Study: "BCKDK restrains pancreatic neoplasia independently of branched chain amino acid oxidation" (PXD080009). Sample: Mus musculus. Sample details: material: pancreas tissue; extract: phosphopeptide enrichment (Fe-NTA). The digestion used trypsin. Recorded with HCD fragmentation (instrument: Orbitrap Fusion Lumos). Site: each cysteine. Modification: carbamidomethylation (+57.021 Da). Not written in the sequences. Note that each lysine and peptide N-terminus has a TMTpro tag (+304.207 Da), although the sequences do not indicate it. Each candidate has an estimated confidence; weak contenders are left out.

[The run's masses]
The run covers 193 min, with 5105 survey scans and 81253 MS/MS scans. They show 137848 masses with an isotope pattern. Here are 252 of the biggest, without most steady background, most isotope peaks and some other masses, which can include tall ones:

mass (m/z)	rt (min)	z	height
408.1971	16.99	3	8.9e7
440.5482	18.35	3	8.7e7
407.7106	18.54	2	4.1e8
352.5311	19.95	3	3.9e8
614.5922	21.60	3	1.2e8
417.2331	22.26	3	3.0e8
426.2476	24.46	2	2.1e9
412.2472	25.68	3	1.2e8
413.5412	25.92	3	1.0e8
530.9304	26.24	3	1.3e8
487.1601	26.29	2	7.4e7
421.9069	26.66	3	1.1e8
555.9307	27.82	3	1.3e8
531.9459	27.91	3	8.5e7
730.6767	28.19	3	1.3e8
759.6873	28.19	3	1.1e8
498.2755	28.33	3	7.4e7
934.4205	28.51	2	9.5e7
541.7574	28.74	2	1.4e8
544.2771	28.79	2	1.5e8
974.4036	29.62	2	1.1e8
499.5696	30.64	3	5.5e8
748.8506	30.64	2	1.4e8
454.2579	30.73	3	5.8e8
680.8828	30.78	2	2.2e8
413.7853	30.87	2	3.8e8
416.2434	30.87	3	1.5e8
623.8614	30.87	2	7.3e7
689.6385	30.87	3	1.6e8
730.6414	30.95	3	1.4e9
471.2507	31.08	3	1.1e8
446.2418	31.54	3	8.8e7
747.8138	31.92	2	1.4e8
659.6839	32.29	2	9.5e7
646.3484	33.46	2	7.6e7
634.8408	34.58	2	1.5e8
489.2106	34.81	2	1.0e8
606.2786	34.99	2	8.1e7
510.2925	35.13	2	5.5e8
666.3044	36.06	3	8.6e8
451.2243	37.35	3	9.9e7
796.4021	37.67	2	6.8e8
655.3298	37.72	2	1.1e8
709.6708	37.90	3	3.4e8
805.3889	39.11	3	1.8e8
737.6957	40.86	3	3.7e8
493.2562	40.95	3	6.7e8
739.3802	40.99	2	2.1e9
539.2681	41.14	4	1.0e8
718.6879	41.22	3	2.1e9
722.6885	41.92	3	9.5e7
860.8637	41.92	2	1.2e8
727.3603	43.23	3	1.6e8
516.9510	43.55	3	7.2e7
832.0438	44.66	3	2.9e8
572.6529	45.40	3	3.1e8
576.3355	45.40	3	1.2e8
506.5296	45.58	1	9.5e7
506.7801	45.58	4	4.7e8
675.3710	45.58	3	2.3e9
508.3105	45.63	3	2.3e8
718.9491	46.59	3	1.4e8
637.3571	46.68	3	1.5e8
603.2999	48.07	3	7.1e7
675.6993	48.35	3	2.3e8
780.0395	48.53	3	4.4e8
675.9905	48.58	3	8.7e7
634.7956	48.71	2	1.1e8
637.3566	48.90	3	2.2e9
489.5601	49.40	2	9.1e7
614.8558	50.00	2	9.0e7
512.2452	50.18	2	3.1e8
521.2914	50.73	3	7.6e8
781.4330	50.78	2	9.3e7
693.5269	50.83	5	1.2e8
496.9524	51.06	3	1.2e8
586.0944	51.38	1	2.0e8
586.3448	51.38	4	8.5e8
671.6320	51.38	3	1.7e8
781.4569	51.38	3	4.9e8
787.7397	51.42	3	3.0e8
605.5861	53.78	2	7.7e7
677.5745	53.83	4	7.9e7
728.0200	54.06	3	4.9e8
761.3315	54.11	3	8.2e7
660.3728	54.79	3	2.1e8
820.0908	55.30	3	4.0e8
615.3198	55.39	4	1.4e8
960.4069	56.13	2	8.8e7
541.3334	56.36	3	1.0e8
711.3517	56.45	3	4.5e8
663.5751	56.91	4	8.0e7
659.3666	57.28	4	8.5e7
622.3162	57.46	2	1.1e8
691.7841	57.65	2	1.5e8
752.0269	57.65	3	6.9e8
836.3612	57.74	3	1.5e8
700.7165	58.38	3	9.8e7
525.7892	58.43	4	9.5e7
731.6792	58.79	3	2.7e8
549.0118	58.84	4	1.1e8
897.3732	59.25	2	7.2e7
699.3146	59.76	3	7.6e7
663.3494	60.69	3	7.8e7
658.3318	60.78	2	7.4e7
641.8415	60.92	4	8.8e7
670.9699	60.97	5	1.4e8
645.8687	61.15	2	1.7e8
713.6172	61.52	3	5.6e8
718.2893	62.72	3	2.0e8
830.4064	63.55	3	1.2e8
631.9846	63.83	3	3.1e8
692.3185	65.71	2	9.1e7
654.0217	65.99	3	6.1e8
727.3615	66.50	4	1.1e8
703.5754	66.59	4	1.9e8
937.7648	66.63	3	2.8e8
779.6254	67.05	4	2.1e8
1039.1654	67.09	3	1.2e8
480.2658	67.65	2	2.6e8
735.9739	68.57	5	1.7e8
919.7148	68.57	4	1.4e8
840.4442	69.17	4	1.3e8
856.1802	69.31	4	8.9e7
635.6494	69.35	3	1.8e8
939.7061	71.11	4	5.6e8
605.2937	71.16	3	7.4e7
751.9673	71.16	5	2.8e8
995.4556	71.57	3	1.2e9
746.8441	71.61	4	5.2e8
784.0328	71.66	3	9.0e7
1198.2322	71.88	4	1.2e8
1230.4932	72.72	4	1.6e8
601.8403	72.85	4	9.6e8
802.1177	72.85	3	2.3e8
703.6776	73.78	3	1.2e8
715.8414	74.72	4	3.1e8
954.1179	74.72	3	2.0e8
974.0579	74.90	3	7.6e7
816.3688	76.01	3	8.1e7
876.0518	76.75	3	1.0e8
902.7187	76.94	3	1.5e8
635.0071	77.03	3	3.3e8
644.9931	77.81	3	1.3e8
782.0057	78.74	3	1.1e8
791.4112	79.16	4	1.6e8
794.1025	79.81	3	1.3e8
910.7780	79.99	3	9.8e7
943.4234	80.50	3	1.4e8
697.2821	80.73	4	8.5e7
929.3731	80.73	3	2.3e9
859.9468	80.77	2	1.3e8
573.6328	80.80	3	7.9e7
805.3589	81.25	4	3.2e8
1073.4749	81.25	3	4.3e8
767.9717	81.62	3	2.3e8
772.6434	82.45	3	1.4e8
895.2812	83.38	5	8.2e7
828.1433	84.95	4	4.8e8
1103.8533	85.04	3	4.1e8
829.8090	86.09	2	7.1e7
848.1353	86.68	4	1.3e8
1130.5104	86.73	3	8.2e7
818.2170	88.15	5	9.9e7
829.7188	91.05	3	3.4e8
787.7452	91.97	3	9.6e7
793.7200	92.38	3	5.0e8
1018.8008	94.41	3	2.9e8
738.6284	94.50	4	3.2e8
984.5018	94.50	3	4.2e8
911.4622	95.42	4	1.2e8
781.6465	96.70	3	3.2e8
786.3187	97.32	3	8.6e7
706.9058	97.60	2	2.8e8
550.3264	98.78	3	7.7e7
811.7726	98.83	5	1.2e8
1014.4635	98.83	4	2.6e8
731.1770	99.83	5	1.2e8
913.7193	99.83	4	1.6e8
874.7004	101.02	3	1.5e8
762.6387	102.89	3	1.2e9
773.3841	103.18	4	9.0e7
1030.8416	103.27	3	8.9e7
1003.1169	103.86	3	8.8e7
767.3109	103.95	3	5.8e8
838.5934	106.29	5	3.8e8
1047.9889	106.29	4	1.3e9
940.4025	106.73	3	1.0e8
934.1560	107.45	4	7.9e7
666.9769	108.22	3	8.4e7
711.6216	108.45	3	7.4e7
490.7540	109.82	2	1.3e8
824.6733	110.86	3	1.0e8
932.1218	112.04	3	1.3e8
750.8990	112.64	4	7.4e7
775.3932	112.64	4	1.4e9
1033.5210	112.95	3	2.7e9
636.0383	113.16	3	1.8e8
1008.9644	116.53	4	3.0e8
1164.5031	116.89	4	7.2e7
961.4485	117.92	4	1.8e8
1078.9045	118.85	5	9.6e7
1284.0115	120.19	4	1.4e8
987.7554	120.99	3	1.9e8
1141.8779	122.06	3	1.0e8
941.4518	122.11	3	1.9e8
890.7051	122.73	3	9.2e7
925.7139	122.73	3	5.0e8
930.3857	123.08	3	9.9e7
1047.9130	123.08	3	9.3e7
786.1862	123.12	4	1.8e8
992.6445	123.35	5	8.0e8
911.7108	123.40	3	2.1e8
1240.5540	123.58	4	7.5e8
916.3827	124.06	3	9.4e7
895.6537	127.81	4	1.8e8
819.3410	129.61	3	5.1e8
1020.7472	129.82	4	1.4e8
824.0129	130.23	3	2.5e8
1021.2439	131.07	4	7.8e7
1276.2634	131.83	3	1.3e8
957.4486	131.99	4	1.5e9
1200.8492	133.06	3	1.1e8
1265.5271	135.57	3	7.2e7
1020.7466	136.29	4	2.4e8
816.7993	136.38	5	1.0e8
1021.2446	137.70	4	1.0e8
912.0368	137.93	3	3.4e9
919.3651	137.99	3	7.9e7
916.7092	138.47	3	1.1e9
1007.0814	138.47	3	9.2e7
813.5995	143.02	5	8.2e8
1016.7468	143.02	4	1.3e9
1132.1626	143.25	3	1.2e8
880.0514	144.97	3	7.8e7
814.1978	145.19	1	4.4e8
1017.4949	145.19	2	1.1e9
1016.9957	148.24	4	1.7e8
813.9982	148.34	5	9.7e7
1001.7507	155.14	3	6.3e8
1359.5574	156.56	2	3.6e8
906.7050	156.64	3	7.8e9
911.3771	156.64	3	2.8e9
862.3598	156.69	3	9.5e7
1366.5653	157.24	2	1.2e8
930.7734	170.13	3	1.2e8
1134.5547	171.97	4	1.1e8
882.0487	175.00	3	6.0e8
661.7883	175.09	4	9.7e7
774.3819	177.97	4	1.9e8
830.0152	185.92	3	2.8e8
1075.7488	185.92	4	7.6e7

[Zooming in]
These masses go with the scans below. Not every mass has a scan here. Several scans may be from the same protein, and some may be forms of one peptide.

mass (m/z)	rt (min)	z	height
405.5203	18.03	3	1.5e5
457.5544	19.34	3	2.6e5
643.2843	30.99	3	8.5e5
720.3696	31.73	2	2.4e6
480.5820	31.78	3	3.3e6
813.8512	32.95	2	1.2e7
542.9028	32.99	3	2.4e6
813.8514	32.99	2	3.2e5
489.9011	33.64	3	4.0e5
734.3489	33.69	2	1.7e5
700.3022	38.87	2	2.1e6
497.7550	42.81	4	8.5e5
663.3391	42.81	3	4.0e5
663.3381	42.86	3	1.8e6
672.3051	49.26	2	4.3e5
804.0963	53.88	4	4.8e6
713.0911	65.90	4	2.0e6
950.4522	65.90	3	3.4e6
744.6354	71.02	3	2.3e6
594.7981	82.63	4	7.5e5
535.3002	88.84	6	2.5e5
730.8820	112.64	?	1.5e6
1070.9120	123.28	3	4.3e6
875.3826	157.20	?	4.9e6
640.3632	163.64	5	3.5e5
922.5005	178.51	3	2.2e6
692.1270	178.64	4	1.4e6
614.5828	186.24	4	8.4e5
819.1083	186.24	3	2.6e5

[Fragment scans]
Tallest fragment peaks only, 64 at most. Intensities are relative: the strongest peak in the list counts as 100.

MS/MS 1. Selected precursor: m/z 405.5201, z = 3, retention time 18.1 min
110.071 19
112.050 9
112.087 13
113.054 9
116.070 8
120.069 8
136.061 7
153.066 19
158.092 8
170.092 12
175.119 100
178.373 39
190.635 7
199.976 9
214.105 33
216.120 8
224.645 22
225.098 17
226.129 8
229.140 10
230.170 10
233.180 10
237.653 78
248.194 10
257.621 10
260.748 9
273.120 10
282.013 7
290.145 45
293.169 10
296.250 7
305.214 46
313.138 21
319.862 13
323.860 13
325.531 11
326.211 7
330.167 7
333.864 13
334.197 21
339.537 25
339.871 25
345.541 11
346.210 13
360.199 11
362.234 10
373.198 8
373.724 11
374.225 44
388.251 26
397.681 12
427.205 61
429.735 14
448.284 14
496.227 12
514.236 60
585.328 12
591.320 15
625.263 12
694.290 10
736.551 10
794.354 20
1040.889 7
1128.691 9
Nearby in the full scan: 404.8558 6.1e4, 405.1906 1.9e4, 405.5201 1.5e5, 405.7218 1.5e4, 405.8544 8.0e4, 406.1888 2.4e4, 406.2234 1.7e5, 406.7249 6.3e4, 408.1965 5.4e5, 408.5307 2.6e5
Matches:
* T[Phospho]SQSHDR 70%
* TS[Phospho]QSHDR 25%
Localization is not certain.
From: Zinc finger CCCH domain-containing protein 13 (Zc3h13, E9Q784)
Peaks accounted for under the best match: Imm-H at 110.071 | Imm-R-NH3 at 112.087 | y1-NH3+ at 158.092 | y1+ at 175.119 | y3++ at 214.105 | y4++ at 257.621 | y2-NH3+ at 273.120 | y2+ at 290.145 | cleaved tag at 305.214 | y5-NH3++ at 313.138 | y3+ at 427.205 | y4-H2O+ at 496.227 | y4+ at 514.236 | y5-NH3+ at 625.263

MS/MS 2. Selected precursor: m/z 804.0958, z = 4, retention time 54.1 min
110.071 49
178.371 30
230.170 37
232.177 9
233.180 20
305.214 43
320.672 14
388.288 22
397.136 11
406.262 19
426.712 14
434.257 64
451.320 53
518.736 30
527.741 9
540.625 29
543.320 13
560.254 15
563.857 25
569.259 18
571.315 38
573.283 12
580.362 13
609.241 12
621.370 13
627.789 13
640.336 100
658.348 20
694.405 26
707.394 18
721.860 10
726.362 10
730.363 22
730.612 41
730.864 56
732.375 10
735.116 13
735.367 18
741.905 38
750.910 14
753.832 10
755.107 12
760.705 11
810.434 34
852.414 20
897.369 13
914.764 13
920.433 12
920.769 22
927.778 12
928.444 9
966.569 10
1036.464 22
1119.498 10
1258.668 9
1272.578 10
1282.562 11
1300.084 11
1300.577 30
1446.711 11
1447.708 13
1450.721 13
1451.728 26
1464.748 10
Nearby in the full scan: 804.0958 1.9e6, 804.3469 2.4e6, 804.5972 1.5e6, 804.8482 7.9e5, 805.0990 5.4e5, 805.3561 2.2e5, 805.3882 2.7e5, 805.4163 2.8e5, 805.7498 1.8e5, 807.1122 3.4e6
Matches:
* EHS[Phospho]PDSDT[Phospho]YHS[Phospho]GDDKNEK 65%
* EHS[Phospho]PDSDTY[Phospho]HS[Phospho]GDDKNEK 15%
* EHS[Phospho]PDS[Phospho]DTYHS[Phospho]GDDKNEK 10%
Localization is not certain.
From: Zinc finger CCCH domain-containing protein 13 (Zc3h13, E9Q784)
Peaks accounted for under the best match: Imm-H at 110.071 | cleaved tag at 305.214 | b3-H3PO4++ at 320.672 | a1+ at 406.262 | b5-H3PO4++ at 426.712 | b1+ at 434.257 | y1+ at 451.320 | b7-H3PO4++ at 527.741 | a2+ at 543.320 | y4++ at 563.857 | b2+ at 571.315 | y9+++ at 573.283 | y2+ at 580.362 | y5++ at 621.370 | b3-H3PO4+ at 640.336 | y3+ at 694.405 | y7++ at 707.394 | y8-H3PO4++ at 741.905 | y9-H3PO4++ at 810.434 | b5-H3PO4+ at 852.414

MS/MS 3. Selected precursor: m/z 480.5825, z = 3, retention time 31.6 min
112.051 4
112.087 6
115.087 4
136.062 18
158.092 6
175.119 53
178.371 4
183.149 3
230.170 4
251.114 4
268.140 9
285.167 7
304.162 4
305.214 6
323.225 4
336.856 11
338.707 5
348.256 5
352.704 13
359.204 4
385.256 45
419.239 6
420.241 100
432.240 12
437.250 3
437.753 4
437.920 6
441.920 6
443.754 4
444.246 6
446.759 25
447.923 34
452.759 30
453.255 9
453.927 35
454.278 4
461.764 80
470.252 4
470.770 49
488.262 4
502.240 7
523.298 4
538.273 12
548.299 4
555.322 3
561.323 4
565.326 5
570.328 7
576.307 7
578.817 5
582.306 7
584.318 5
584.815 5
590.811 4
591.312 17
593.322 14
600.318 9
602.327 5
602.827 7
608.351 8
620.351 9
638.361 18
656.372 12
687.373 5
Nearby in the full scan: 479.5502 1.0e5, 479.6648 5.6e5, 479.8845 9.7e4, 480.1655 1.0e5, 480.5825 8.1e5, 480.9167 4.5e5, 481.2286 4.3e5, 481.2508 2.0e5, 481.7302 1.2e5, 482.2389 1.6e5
Matches:
* DQRPSS[Phospho]PIR 95%
From: Zinc finger CCCH domain-containing protein 13 (Zc3h13, E9Q784)
Peaks accounted for: Imm-R-NH3 at 112.087 | y1-NH3+ at 158.092 | y1+ at 175.119 | QR internal at 285.167 | cleaved tag at 305.214 | b3++ at 352.704 | y3+ at 385.256 | b1+ at 420.241 | p-H3PO4+++ at 447.923 | y4-H3PO4+ at 454.278 | y8-H3PO4++ at 461.764 | y8-NH3++ at 502.240 | b2+ at 548.299 | y6-H3PO4+ at 638.361 | b3-NH3+ at 687.373

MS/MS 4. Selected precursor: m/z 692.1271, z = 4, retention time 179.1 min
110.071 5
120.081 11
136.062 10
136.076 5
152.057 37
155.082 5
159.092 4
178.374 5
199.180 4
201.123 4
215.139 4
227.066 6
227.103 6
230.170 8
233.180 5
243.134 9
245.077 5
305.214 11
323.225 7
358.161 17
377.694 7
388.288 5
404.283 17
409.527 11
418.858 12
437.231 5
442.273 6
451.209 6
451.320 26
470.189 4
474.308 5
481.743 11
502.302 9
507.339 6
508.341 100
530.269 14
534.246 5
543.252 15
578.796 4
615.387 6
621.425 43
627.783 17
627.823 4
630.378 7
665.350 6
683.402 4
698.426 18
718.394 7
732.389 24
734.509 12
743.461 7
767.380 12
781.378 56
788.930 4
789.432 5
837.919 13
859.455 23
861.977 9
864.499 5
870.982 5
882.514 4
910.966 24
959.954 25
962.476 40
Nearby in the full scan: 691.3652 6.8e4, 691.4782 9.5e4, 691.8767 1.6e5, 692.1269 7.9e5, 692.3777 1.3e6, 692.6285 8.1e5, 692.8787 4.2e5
Matches:
* GPRT[Phospho]PS[Phospho]PPPPILEDIILGK 99%
From: Zinc finger CCCH domain-containing protein 13 (Zc3h13, E9Q784)
Peaks accounted for: LE-CO internal at 215.139 | ED-H2O internal at 227.066 | LE internal at 243.134 | ED internal at 245.077 | cleaved tag at 305.214 | LED internal at 358.161 | y1+ at 451.320 | b6-H3PO4++ at 481.743 | PPPPI internal at 502.302 | y2+ at 508.341 | b7-H3PO4++ at 530.269 | b8-H3PO4++ at 578.796 | b3+ at 615.387 | y3+ at 621.425 | b8++ at 627.783 | PPILED internal at 665.350 | b4-H3PO4+ at 698.426 | b11-H3PO4++ at 732.389 | y4+ at 734.509 | b11++ at 781.378 | b12-H3PO4++ at 788.930 | b12-H3PO4++ M+1 at 789.432 | b12++ at 837.919 | b14-H3PO4++ at 910.966 | b14++ at 959.954 | b6-H3PO4+ at 962.476

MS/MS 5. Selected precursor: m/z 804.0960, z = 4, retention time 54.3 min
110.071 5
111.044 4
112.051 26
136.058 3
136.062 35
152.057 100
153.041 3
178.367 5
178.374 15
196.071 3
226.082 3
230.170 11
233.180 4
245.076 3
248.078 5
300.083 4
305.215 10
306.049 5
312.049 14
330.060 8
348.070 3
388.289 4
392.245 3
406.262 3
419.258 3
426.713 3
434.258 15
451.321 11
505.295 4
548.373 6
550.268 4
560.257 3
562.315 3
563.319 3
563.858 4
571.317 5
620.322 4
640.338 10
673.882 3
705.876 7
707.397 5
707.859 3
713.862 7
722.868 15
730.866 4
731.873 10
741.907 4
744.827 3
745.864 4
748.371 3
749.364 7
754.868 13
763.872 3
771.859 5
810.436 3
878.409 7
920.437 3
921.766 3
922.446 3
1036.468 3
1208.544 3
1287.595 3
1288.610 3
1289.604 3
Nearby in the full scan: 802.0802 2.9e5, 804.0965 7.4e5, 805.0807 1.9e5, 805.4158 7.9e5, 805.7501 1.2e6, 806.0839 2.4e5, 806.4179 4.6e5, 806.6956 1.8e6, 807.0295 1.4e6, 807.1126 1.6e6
Matches:
* EHS[Phospho]PDS[Phospho]DTYHS[Phospho]GDDKNEK 55%
* EHS[Phospho]PDSDT[Phospho]YHS[Phospho]GDDKNEK 20%
* EHS[Phospho]PDSDTY[Phospho]HS[Phospho]GDDKNEK 10%
Localization is not certain.
From: Zinc finger CCCH domain-containing protein 13 (Zc3h13, E9Q784)
Peaks accounted for under the best match: Imm-H at 110.071 | cleaved tag at 305.215 | a1+ at 406.262 | b5-H3PO4++ at 426.713 | b1+ at 434.258 | y1+ at 451.321 | y4++ at 563.858 | b2+ at 571.317 | b3-H3PO4+ at 640.338 | y7++ at 707.397 | y8-H3PO4++ at 741.907 | y9-H3PO4++ at 810.436

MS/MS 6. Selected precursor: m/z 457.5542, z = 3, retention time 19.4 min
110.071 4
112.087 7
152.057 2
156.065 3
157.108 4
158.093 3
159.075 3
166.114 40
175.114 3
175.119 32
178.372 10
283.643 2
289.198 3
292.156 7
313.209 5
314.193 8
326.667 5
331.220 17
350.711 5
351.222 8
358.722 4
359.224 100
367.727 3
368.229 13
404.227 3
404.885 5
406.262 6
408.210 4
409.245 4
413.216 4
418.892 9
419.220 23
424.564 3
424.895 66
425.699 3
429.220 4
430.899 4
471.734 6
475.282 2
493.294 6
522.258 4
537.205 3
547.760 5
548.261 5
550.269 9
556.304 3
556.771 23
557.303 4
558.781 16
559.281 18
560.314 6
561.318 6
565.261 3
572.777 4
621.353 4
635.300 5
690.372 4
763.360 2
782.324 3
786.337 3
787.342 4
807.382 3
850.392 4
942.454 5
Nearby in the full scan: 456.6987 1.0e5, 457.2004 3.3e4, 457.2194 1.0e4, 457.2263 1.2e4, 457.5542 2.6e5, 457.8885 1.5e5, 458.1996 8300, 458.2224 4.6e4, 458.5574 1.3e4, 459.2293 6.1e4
Matches:
* TSQS[Phospho]HDRR 99%
From: Zinc finger CCCH domain-containing protein 13 (Zc3h13, E9Q784)
Peaks accounted for: Imm-H at 110.071 | Imm-R-NH3 at 112.087 | y1-H2O+ at 157.108 | y1-NH3+ at 158.093 | y2++ at 166.114 | y1+ at 175.119 | y4-NH3++ at 283.643 | y4++ at 292.156 | y2-H2O+ at 313.209 | y2-NH3+ at 314.193 | y5-H3PO4++ at 326.667 | y2+ at 331.220 | b1+ at 406.262 | p-H3PO4+++ at 424.895 | y3-NH3+ at 429.220 | b6-H3PO4++ at 471.734 | b2-H2O+ at 475.282 | b2+ at 493.294 | b3+ at 621.353 | b4-H3PO4+ at 690.372 | b6-H3PO4+ at 942.454

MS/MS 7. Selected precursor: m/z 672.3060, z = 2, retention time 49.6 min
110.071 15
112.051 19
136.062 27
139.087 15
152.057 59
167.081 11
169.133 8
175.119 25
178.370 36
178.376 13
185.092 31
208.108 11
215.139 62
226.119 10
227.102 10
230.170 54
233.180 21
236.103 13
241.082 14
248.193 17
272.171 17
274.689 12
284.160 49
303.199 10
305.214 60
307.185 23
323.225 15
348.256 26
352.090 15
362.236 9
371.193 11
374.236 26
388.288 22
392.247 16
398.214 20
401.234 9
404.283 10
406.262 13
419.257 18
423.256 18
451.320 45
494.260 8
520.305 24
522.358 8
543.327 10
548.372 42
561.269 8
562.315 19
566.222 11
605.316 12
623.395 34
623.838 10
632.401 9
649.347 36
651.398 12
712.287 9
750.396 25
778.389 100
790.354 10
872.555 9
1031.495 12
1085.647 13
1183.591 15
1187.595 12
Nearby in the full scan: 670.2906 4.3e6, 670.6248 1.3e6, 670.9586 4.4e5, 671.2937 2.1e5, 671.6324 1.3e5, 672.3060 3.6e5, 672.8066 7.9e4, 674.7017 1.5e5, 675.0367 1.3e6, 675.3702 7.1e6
Matches:
* NTEEPSS[Phospho]PV 85%
* NTEEPS[Phospho]SPV 15%
Localization is not certain.
From: Zinc finger CCCH domain-containing protein 13 (Zc3h13, E9Q784)
Peaks accounted for under the best match: y2+ at 215.139 | y3-H3PO4+ at 284.160 | cleaved tag at 305.214 | PSS[Phospho] internal at 352.090 | y4-H3PO4+ at 371.193 | b1+ at 419.257 | b2+ at 520.305 | y5+ at 566.222 | b3+ at 649.347 | a4+ at 750.396 | b4+ at 778.389 | b7-H3PO4+ at 1031.495

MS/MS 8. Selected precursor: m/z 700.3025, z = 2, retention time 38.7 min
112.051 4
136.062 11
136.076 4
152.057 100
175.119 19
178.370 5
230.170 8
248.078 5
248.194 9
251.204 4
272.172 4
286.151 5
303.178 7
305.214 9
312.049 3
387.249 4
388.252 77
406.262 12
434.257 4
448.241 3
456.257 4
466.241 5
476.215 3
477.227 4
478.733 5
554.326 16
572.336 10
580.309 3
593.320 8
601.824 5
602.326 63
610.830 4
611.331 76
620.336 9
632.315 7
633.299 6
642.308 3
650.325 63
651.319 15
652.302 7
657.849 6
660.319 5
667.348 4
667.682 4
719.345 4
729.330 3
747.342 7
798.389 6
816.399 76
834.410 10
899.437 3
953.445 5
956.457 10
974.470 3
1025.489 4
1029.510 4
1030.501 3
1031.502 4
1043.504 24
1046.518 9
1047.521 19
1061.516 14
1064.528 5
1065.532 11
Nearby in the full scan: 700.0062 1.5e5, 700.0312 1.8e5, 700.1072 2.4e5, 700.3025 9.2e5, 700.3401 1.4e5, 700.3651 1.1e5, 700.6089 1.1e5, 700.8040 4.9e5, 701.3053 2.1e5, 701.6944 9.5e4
Matches:
* T[Phospho]PS[Phospho]PSYQR 98%
From: Zinc finger CCCH domain-containing protein 13 (Zc3h13, E9Q784)
Peaks accounted for: Imm-Y at 136.076 | y1+ at 175.119 | y2-NH3+ at 286.151 | y2+ at 303.178 | cleaved tag at 305.214 | y3+ at 466.241 | PSYQ internal at 476.215 | y5-H2O+ at 632.315 | y5-NH3+ at 633.299 | y5+ at 650.325 | p-H3PO4++ at 651.319 | b3-H3PO4+ at 652.302 | y6-H3PO4+ at 719.345 | y7-H3PO4+ at 816.399

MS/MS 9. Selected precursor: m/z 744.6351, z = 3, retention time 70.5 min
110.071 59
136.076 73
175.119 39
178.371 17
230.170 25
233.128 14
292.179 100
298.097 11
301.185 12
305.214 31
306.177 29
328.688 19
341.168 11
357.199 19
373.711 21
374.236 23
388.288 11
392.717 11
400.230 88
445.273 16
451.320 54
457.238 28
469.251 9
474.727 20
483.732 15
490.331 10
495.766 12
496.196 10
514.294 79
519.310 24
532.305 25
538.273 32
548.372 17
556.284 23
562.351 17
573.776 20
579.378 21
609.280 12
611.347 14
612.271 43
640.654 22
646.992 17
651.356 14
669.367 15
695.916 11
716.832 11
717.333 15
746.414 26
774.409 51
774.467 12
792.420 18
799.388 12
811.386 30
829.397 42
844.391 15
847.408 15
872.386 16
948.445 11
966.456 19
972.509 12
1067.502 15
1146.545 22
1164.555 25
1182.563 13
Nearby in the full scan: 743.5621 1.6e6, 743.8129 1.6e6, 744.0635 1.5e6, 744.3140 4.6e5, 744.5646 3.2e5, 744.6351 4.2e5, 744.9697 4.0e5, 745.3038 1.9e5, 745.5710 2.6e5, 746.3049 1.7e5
Matches:
* S[Phospho]AS[Phospho]PYPTHCLSS[Phospho]PQR 80%
* S[Phospho]ASPY[Phospho]PTHCLSS[Phospho]PQR 10%
Localization is not certain.
From: Zinc finger CCCH domain-containing protein 13 (Zc3h13, E9Q784)
Peaks accounted for under the best match: Imm-H at 110.071 | Imm-Y at 136.076 | y1+ at 175.119 | cleaved tag at 305.214 | y3+ at 400.230 | b2-H3PO4+ at 445.273 | y4-H3PO4+ at 469.251 | y8-H3PO4++ at 483.732 | PTHC internal at 496.196 | y5-H3PO4+ at 556.284 | PTHCL internal at 609.280 | b3-H3PO4+ at 612.271 | y6-H3PO4+ at 669.367 | y7-H3PO4+ at 829.397 | b5-H3PO4+ at 872.386 | y8-H3PO4+ at 966.456 | y9-H3PO4+ at 1067.502 | y10-H3PO4+ at 1164.555

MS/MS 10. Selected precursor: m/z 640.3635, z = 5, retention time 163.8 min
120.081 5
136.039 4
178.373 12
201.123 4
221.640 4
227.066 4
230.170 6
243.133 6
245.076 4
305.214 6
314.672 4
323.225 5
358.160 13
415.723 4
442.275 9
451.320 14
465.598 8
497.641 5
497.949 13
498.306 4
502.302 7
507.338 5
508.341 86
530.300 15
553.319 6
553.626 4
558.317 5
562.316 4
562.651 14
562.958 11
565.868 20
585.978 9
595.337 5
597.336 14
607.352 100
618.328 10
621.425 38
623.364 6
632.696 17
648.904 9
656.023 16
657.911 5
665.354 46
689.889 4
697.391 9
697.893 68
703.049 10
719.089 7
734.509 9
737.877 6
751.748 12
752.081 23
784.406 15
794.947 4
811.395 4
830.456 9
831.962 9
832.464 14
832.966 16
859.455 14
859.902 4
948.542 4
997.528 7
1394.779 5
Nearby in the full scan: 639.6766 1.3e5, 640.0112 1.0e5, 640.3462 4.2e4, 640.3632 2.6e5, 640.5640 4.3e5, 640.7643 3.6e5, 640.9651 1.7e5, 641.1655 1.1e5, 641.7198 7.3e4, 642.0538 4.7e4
Relative to scan 4, this peptide measures about 432.30 Da heavier. The peaks in common include that scan's y1+, y2+, y3+ and y4+. Shifted by that mass, divided by the ion's charge: scan 4's b11++ to 997.528 (b12++ here).
Matches:
* KGPRT[Phospho]PS[Phospho]PPPPILEDIILGK 99%
From: Zinc finger CCCH domain-containing protein 13 (Zc3h13, E9Q784)
Peaks accounted for: ED-H2O internal at 227.066 | LE internal at 243.133 | ED internal at 245.076 | cleaved tag at 305.214 | LED internal at 358.160 | y1+ at 451.320 | PPPPI internal at 502.302 | y2+ at 508.341 | b9+++ at 562.958 | b5-H3PO4++ at 565.868 | y3+ at 621.425 | b12+++ at 665.354 | b7-H3PO4++ at 697.893 | b13+++ at 703.049 | y4+ at 734.509 | b7-H2O++ at 737.877 | b15+++ at 784.406 | b9-H3PO4++ at 794.947 | b12-H3PO4++ at 948.542 | b12++ at 997.528 | b7-H3PO4+ at 1394.779

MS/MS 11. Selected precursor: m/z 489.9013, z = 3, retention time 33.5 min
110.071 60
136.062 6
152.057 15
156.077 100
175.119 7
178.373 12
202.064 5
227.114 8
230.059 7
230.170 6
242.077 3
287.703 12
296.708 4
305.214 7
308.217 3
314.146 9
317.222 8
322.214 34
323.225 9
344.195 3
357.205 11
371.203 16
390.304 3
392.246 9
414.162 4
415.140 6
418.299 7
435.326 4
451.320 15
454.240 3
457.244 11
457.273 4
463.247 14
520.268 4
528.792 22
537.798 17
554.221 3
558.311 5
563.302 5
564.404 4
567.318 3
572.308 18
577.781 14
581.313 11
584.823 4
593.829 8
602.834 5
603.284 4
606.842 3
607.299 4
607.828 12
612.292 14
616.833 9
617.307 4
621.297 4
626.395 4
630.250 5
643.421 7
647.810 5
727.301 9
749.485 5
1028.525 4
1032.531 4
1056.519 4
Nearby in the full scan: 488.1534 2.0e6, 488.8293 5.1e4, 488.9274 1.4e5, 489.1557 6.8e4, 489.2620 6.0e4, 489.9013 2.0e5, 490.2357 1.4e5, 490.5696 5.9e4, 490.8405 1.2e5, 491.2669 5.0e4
Matches:
* LRS[Phospho]PSNDSAH 99%
From: Zinc finger CCCH domain-containing protein 13 (Zc3h13, E9Q784)
Peaks accounted for: Imm-H at 110.071 | y1+ at 156.077 | y2+ at 227.114 | b2++ at 287.703 | cleaved tag at 305.214 | y3+ at 314.146 | b3-H3PO4++ at 322.214 | b3++ at 371.203 | a1+ at 390.304 | PSND internal at 414.162 | b1+ at 418.299 | b5-H2O++ at 454.240 | p-H3PO4+++ at 457.244 | b5++ at 463.247 | b6++ at 520.268 | b7-H3PO4++ at 528.792 | b8-H3PO4++ at 572.308 | b7++ at 577.781 | b9-H3PO4++ at 607.828 | b8-H2O++ at 612.292 | b8++ at 621.297 | y6+ at 630.250 | b3-H3PO4+ at 643.421 | b9-H2O++ at 647.810 | y7+ at 727.301

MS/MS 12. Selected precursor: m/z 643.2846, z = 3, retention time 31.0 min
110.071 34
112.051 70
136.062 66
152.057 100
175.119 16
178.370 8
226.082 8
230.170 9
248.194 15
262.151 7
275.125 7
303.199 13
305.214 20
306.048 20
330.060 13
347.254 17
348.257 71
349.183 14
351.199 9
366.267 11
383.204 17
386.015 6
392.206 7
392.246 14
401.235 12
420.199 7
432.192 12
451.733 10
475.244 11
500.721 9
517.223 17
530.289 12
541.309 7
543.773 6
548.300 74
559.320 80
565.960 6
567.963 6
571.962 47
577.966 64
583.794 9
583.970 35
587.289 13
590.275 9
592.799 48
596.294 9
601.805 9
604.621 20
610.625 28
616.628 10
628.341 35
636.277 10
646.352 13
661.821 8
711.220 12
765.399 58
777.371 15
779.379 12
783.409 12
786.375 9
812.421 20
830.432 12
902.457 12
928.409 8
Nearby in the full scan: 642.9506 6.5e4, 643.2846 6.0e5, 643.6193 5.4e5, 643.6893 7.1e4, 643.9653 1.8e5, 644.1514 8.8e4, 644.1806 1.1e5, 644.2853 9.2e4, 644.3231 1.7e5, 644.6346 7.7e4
Matches:
* SSS[Phospho]PGQHHS[Phospho]PLSSR 85%
* SS[Phospho]SPGQHHS[Phospho]PLSSR 15%
Localization is not certain.
From: Zinc finger CCCH domain-containing protein 13 (Zc3h13, E9Q784)
Peaks accounted for under the best match: Imm-H at 110.071 | y1+ at 175.119 | y2+ at 262.151 | cleaved tag at 305.214 | y3+ at 349.183 | y7-H3PO4++ at 383.204 | b1+ at 392.246 | PGQH internal at 420.199 | y7++ at 432.192 | y8-H3PO4++ at 451.733 | y8++ at 500.721 | y5-H2O+ at 541.309 | b3-H3PO4+ at 548.300 | y5+ at 559.320 | y11-H3PO4++ at 592.799 | p-H3PO4+++ at 610.625 | y6-H3PO4+ at 628.341 | b9-H3PO4++ at 636.277 | y7-H3PO4+ at 765.399 | b6-H3PO4+ at 830.432 | y8-H3PO4+ at 902.457 | b6+ at 928.409

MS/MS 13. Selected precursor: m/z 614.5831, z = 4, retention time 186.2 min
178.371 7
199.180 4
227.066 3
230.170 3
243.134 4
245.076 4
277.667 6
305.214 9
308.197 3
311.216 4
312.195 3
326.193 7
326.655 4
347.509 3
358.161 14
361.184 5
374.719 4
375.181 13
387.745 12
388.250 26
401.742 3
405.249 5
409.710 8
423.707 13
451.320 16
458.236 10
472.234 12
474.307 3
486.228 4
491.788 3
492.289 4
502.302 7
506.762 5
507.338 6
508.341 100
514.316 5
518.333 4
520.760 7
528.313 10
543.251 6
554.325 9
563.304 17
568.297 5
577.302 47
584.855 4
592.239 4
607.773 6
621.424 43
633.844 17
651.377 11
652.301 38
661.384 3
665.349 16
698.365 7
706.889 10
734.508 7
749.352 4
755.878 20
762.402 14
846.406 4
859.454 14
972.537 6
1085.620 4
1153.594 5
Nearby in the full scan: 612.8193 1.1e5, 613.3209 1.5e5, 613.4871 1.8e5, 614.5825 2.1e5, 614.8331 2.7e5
Against scan 4, this peptide measures about 310.18 Da lighter. Recurring here: that scan's y1+, y2+, y3+ and y4+.
Matches:
* T[Phospho]PS[Phospho]PPPPILEDIILGK 99%
From: Zinc finger CCCH domain-containing protein 13 (Zc3h13, E9Q784)
Peaks accounted for: cleaved tag at 305.214 | PPI internal at 308.197 | y3++ at 311.216 | LED internal at 358.161 | PPPI internal at 405.249 | y1+ at 451.320 | a1+ at 458.236 | b1+ at 486.228 | PPPPI internal at 502.302 | y2+ at 508.341 | PPPIL internal at 518.333 | PILED internal at 568.297 | y3+ at 621.424 | b3-H3PO4+ at 652.301 | PPILED internal at 665.349 | y4+ at 734.508 | b4-H3PO4+ at 749.352 | b5-H3PO4+ at 846.406 | b8-H3PO4+ at 1153.594

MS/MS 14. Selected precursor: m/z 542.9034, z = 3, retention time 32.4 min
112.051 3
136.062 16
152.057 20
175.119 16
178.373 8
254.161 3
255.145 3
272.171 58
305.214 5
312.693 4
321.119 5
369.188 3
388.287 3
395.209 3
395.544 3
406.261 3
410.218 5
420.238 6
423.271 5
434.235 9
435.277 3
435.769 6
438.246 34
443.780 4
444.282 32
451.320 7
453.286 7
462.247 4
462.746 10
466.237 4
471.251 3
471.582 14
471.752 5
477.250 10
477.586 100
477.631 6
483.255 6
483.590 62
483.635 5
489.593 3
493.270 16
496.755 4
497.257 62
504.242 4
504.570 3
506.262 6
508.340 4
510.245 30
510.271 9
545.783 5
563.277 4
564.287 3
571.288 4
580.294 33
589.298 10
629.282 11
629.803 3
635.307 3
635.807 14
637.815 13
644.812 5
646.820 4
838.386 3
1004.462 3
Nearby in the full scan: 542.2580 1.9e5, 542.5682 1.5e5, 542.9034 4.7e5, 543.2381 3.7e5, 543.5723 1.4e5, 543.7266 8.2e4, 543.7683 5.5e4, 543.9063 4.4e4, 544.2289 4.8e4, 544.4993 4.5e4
Matches:
* YRNEGS[Phospho]PS[Phospho]PR 99%
From: Zinc finger CCCH domain-containing protein 13 (Zc3h13, E9Q784)
Peaks accounted for: y1+ at 175.119 | y2-H2O+ at 254.161 | y2-NH3+ at 255.145 | y2+ at 272.171 | cleaved tag at 305.214 | b2++ at 312.693 | b4++ at 434.235 | y4-H3PO4+ at 438.246 | b5++ at 462.746 | b6-H3PO4++ at 497.257 | p-H3PO4+++ at 510.245 | b7-H3PO4++ at 545.783 | b8-H3PO4++ at 629.282

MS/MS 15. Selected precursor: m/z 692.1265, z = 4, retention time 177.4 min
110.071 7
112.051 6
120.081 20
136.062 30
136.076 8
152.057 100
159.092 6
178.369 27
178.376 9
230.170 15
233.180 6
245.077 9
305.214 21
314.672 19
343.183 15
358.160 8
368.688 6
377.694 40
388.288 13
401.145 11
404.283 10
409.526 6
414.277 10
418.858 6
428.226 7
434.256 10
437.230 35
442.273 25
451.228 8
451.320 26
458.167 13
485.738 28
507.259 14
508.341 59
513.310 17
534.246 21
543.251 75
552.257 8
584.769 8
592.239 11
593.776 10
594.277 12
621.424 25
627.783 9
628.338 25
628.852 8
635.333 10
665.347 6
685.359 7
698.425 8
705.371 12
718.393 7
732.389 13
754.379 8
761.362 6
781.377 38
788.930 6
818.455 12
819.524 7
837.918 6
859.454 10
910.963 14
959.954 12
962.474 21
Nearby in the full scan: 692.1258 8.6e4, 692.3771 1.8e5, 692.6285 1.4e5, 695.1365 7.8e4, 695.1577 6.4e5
Same precursor as scan 4, but 2 min earlier. Shared peaks include that scan's b8++, b11++, b12++, b14++, y1+, y2+ and y3+.
Matches:
* GPRT[Phospho]PS[Phospho]PPPPILEDIILGK 99%
From: Zinc finger CCCH domain-containing protein 13 (Zc3h13, E9Q784)
Peaks accounted for: cleaved tag at 305.214 | LED internal at 358.160 | y1+ at 451.320 | y2+ at 508.341 | y3+ at 621.424 | b8++ at 627.783 | PPILED internal at 665.347 | b4-H3PO4+ at 698.425 | b11-H3PO4++ at 732.389 | b11++ at 781.377 | b12-H3PO4++ at 788.930 | b12++ at 837.918 | b14-H3PO4++ at 910.963 | b14++ at 959.954 | b6-H3PO4+ at 962.474

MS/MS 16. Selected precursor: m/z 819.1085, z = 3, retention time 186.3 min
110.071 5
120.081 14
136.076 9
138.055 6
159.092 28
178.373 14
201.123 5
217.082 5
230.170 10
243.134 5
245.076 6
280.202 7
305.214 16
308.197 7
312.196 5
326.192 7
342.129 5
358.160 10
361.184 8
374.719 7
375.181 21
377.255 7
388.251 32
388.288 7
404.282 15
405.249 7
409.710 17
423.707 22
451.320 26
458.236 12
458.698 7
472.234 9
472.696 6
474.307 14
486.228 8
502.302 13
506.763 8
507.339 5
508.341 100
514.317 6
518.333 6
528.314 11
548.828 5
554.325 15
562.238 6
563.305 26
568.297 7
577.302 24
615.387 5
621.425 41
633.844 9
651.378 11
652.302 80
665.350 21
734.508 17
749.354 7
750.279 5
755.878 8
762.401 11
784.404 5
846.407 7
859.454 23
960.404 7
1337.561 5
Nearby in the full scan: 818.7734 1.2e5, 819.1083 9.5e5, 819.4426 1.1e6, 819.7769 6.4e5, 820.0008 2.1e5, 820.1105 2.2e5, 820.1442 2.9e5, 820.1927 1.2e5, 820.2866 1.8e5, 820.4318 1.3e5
The same neutral mass as scan 13, at another charge and at about the same time. Shared peaks include that scan's b1+, y1+, y2+, y3+ and y4+.
Matches:
* T[Phospho]PS[Phospho]PPPPILEDIILGK 99%
From: Zinc finger CCCH domain-containing protein 13 (Zc3h13, E9Q784)
Peaks accounted for: cleaved tag at 305.214 | PPI internal at 308.197 | LED internal at 358.160 | PPPI internal at 405.249 | y1+ at 451.320 | a1+ at 458.236 | b1+ at 486.228 | PPPPI internal at 502.302 | y2+ at 508.341 | PPPIL internal at 518.333 | PILED internal at 568.297 | PPPPIL internal at 615.387 | y3+ at 621.425 | b3-H3PO4+ at 652.302 | PPILED internal at 665.350 | y4+ at 734.508 | b4-H3PO4+ at 749.354 | b3+ at 750.279 | b5-H3PO4+ at 846.407

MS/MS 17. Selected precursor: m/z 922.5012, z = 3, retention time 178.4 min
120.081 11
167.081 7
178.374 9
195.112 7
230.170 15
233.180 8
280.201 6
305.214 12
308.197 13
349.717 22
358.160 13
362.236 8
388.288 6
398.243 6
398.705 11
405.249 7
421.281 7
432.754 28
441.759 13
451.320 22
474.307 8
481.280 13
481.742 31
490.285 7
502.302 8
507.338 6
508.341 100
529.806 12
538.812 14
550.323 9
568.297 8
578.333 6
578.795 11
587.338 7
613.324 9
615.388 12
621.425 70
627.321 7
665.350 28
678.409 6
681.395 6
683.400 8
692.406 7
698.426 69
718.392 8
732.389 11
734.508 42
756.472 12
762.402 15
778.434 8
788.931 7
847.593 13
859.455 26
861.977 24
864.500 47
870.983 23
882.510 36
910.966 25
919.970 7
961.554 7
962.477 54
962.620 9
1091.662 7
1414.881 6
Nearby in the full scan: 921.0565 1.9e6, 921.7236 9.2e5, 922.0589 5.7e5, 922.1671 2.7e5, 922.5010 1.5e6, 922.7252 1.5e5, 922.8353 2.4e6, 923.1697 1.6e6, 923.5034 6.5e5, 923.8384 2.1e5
Same neutral mass as scan 4, at another charge. Recurring here: that scan's b3+, y1+, y2+, y3+ and y4+.
Matches:
* GPRT[Phospho]PS[Phospho]PPPPILEDIILGK 99%
From: Zinc finger CCCH domain-containing protein 13 (Zc3h13, E9Q784)
Peaks accounted for: PP internal at 195.112 | cleaved tag at 305.214 | b3++ at 308.197 | b4-H3PO4++ at 349.717 | LED internal at 358.160 | b1+ at 362.236 | b5-H3PO4++ at 398.243 | b4++ at 398.705 | PPPI internal at 405.249 | PPIL internal at 421.281 | y1+ at 451.320 | b6-H3PO4++ at 481.742 | PPPPI internal at 502.302 | y2+ at 508.341 | PPILE internal at 550.323 | PILED internal at 568.297 | b8-H3PO4++ at 578.795 | b3+ at 615.388 | y3+ at 621.425 | b9-H3PO4++ at 627.321 | PPILED internal at 665.350 | b4-H3PO4+ at 698.426 | b11-H3PO4++ at 732.389 | y4+ at 734.508 | y11++ at 756.472 | b12-H3PO4++ at 788.931 | y5+ at 847.593 | b14-H3PO4++ at 910.966 | b6-H3PO4+ at 962.477 | y6+ at 962.620 | y7+ at 1091.662 | y10+ at 1414.881

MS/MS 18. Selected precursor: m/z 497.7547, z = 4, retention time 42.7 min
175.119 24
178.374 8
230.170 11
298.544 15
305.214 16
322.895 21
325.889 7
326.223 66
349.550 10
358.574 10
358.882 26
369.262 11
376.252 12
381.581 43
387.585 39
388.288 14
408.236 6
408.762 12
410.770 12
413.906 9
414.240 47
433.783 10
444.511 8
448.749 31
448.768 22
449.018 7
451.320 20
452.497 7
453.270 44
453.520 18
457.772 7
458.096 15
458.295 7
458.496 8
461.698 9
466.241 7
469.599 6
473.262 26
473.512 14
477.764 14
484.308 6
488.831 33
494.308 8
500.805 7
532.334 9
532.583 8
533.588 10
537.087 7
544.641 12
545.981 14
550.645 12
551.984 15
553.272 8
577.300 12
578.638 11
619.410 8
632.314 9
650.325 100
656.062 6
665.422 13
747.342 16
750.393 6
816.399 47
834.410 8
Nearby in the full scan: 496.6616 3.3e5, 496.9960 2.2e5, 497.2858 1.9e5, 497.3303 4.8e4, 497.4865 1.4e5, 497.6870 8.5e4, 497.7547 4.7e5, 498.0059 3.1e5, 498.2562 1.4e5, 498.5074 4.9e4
Relative to scan 8, the neutral mass is about 588.40 Da heavier. Recurring here: that scan's y1+, y3+ and y5+.
Matches:
* KRT[Phospho]PS[Phospho]PSYQR 99%
From: Zinc finger CCCH domain-containing protein 13 (Zc3h13, E9Q784)
Peaks accounted for: y1+ at 175.119 | b2+++ at 298.544 | cleaved tag at 305.214 | b3+++ at 358.882 | b1++ at 369.262 | y3+ at 466.241 | p-H3PO4++++ at 473.262 | p-H3PO4++++ M+1 at 473.512 | b3-H3PO4++ at 488.831 | y4+ at 553.272 | y5-H2O+ at 632.314 | y5+ at 650.325 | y7-H3PO4+ at 816.399 | b8-H2O++ at 834.410

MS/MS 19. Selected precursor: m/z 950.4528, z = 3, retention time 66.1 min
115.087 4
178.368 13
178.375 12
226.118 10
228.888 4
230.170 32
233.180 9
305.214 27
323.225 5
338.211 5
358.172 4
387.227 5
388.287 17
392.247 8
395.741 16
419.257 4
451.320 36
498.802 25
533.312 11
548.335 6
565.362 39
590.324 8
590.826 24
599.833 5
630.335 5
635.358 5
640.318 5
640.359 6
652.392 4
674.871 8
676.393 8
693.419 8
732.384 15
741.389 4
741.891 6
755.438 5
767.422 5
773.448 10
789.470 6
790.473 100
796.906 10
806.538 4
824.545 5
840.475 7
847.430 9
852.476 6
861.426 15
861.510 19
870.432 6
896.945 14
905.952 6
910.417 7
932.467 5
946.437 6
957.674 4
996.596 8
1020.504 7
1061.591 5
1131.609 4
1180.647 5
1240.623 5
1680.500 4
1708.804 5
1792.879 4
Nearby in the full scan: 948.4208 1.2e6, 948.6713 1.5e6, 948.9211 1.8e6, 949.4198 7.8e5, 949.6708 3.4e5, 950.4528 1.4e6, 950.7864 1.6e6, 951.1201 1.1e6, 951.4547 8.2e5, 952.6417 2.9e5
Matches:
* SKGDS[Phospho]DVS[Phospho]DEEAAPQNK 99%
From: Zinc finger CCCH domain-containing protein 13 (Zc3h13, E9Q784)
Peaks accounted for: PQ internal at 226.118 | cleaved tag at 305.214 | y4-NH3++ at 387.227 | b1+ at 392.247 | y4++ at 395.741 | y1+ at 451.320 | b4++ at 498.802 | b5-H3PO4++ at 533.312 | y2-NH3+ at 548.335 | y2+ at 565.362 | b6-H3PO4++ at 590.826 | b7-H3PO4++ at 640.359 | y3-NH3+ at 676.393 | y3+ at 693.419 | y4-NH3+ at 773.448 | y4+ at 790.473 | b2-H2O+ at 806.538 | b2+ at 824.545 | y5+ at 861.510 | b11-H3PO4++ at 910.417 | b4+ at 996.596 | y7+ at 1061.591 | b6-H3PO4+ at 1180.647

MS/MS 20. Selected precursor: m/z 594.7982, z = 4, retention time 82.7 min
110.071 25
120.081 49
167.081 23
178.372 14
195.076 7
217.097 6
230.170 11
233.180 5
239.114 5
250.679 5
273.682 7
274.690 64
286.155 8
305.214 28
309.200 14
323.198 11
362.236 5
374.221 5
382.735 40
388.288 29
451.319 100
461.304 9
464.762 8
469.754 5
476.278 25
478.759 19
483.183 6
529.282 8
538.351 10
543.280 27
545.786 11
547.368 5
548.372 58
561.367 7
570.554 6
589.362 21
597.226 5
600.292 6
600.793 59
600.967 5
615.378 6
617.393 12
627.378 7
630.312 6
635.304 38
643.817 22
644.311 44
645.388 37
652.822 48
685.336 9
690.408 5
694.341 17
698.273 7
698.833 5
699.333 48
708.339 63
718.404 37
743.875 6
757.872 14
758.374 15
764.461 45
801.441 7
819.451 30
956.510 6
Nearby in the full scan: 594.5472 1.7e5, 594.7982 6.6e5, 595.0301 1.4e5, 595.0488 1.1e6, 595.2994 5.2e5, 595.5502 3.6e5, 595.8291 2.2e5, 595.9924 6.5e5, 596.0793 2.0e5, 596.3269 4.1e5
Matches:
* GNLETHEDSQVFS[Phospho]PK 99%
From: Zinc finger CCCH domain-containing protein 13 (Zc3h13, E9Q784)
Peaks accounted for: Imm-H at 110.071 | Imm-F at 120.081 | TH internal at 239.114 | y2++ at 274.690 | cleaved tag at 305.214 | y3-H3PO4++ at 309.200 | b1+ at 362.236 | y4-H3PO4++ at 382.735 | y1+ at 451.319 | b6-H2O++ at 469.754 | b2+ at 476.278 | b6++ at 478.759 | THED internal at 483.183 | b7++ at 543.280 | y2+ at 548.372 | a3+ at 561.367 | b3+ at 589.362 | b8++ at 600.793 | y3-H3PO4+ at 617.393 | b9-H2O++ at 635.304 | b9++ at 644.311 | a4+ at 690.408 | b10-H2O++ at 699.333 | b10++ at 708.339 | b4+ at 718.404 | b11++ at 757.872 | b11++ M+1 at 758.374 | y4-H3PO4+ at 764.461 | b5-H2O+ at 801.441 | b5+ at 819.451 | b6+ at 956.510

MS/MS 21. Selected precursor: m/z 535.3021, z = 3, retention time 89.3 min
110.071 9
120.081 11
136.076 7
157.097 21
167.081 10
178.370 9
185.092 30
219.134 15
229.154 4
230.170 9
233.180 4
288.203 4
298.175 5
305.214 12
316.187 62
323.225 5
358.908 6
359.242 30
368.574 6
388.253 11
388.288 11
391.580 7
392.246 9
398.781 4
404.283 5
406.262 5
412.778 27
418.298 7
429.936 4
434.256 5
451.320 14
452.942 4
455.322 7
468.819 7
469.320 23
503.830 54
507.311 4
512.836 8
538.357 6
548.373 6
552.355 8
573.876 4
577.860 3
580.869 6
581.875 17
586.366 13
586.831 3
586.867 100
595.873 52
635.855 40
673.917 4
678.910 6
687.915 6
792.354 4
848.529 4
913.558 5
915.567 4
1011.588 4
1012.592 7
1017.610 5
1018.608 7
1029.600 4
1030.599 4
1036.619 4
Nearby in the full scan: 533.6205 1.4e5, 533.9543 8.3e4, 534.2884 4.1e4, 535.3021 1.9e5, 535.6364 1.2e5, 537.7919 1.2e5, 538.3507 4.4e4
Matches:
* SKLS[Phospho]PSPSL 90%
* SKLSPS[Phospho]PSL 5%
Localization is not certain.
From: Zinc finger CCCH domain-containing protein 13 (Zc3h13, E9Q784)
Peaks accounted for under the best match: y2+ at 219.134 | y3-H2O+ at 298.175 | cleaved tag at 305.214 | y3+ at 316.187 | b1+ at 392.246 | b2++ at 412.778 | b3++ at 469.320 | b4-H3PO4++ at 503.830 | b5-H3PO4++ at 552.355 | b6-H3PO4++ at 595.873 | b6-H2O++ at 635.855 | b8-H3PO4++ at 687.915

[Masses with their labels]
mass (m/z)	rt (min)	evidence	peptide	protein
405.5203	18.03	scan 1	T[Phospho]SQSHDR (site uncertain)	Zc3h13
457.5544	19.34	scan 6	TSQS[Phospho]HDRR	Zc3h13
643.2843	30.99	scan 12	SSS[Phospho]PGQHHS[Phospho]PLSSR (site uncertain)	Zc3h13
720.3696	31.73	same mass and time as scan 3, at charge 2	DQRPSS[Phospho]PIR	Zc3h13
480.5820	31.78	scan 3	DQRPSS[Phospho]PIR	Zc3h13
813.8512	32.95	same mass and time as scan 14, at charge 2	YRNEGS[Phospho]PS[Phospho]PR	Zc3h13
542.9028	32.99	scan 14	YRNEGS[Phospho]PS[Phospho]PR	Zc3h13
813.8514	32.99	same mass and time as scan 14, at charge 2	YRNEGS[Phospho]PS[Phospho]PR	Zc3h13
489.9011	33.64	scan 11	LRS[Phospho]PSNDSAH	Zc3h13
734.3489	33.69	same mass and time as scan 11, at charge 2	LRS[Phospho]PSNDSAH	Zc3h13
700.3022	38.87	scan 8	T[Phospho]PS[Phospho]PSYQR	Zc3h13
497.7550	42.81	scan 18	KRT[Phospho]PS[Phospho]PSYQR	Zc3h13
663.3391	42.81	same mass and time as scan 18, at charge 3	KRT[Phospho]PS[Phospho]PSYQR	Zc3h13
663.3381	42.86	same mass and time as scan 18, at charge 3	KRT[Phospho]PS[Phospho]PSYQR	Zc3h13
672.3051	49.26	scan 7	NTEEPSS[Phospho]PV (site uncertain)	Zc3h13
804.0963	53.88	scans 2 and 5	EHS[Phospho]PDSDT[Phospho]YHS[Phospho]GDDKNEK (site uncertain)	Zc3h13
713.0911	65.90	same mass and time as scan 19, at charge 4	SKGDS[Phospho]DVS[Phospho]DEEAAPQNK	Zc3h13
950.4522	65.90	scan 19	SKGDS[Phospho]DVS[Phospho]DEEAAPQNK	Zc3h13
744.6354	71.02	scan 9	S[Phospho]AS[Phospho]PYPTHCLSS[Phospho]PQR (site uncertain)	Zc3h13
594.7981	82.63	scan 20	GNLETHEDSQVFS[Phospho]PK	Zc3h13
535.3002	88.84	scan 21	SKLS[Phospho]PSPSL (site uncertain)	Zc3h13
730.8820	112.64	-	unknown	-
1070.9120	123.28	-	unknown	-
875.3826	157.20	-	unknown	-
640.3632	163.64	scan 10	KGPRT[Phospho]PS[Phospho]PPPPILEDIILGK	Zc3h13
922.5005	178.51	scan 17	GPRT[Phospho]PS[Phospho]PPPPILEDIILGK	Zc3h13
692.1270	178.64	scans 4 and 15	GPRT[Phospho]PS[Phospho]PPPPILEDIILGK	Zc3h13
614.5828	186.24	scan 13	T[Phospho]PS[Phospho]PPPPILEDIILGK	Zc3h13
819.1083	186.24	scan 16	T[Phospho]PS[Phospho]PPPPILEDIILGK	Zc3h13

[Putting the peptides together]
- Scans 1, 2, 3, 4, 5, 6, 7, 8, 9, 10, 11, 12, 13, 14, 15, 16, 17, 18, 19, 20 and 21: 17 peptides of Zinc finger CCCH domain-containing protein 13 (Zc3h13, E9Q784). These scans cover residues 104-112, 204-212, 259-278, 316-329, 351-360, 369-383, 405-412, 699-707, 902-911, 919-936, 1057-1071, 1086-1102 and 1271-1280 of its 1729 residues.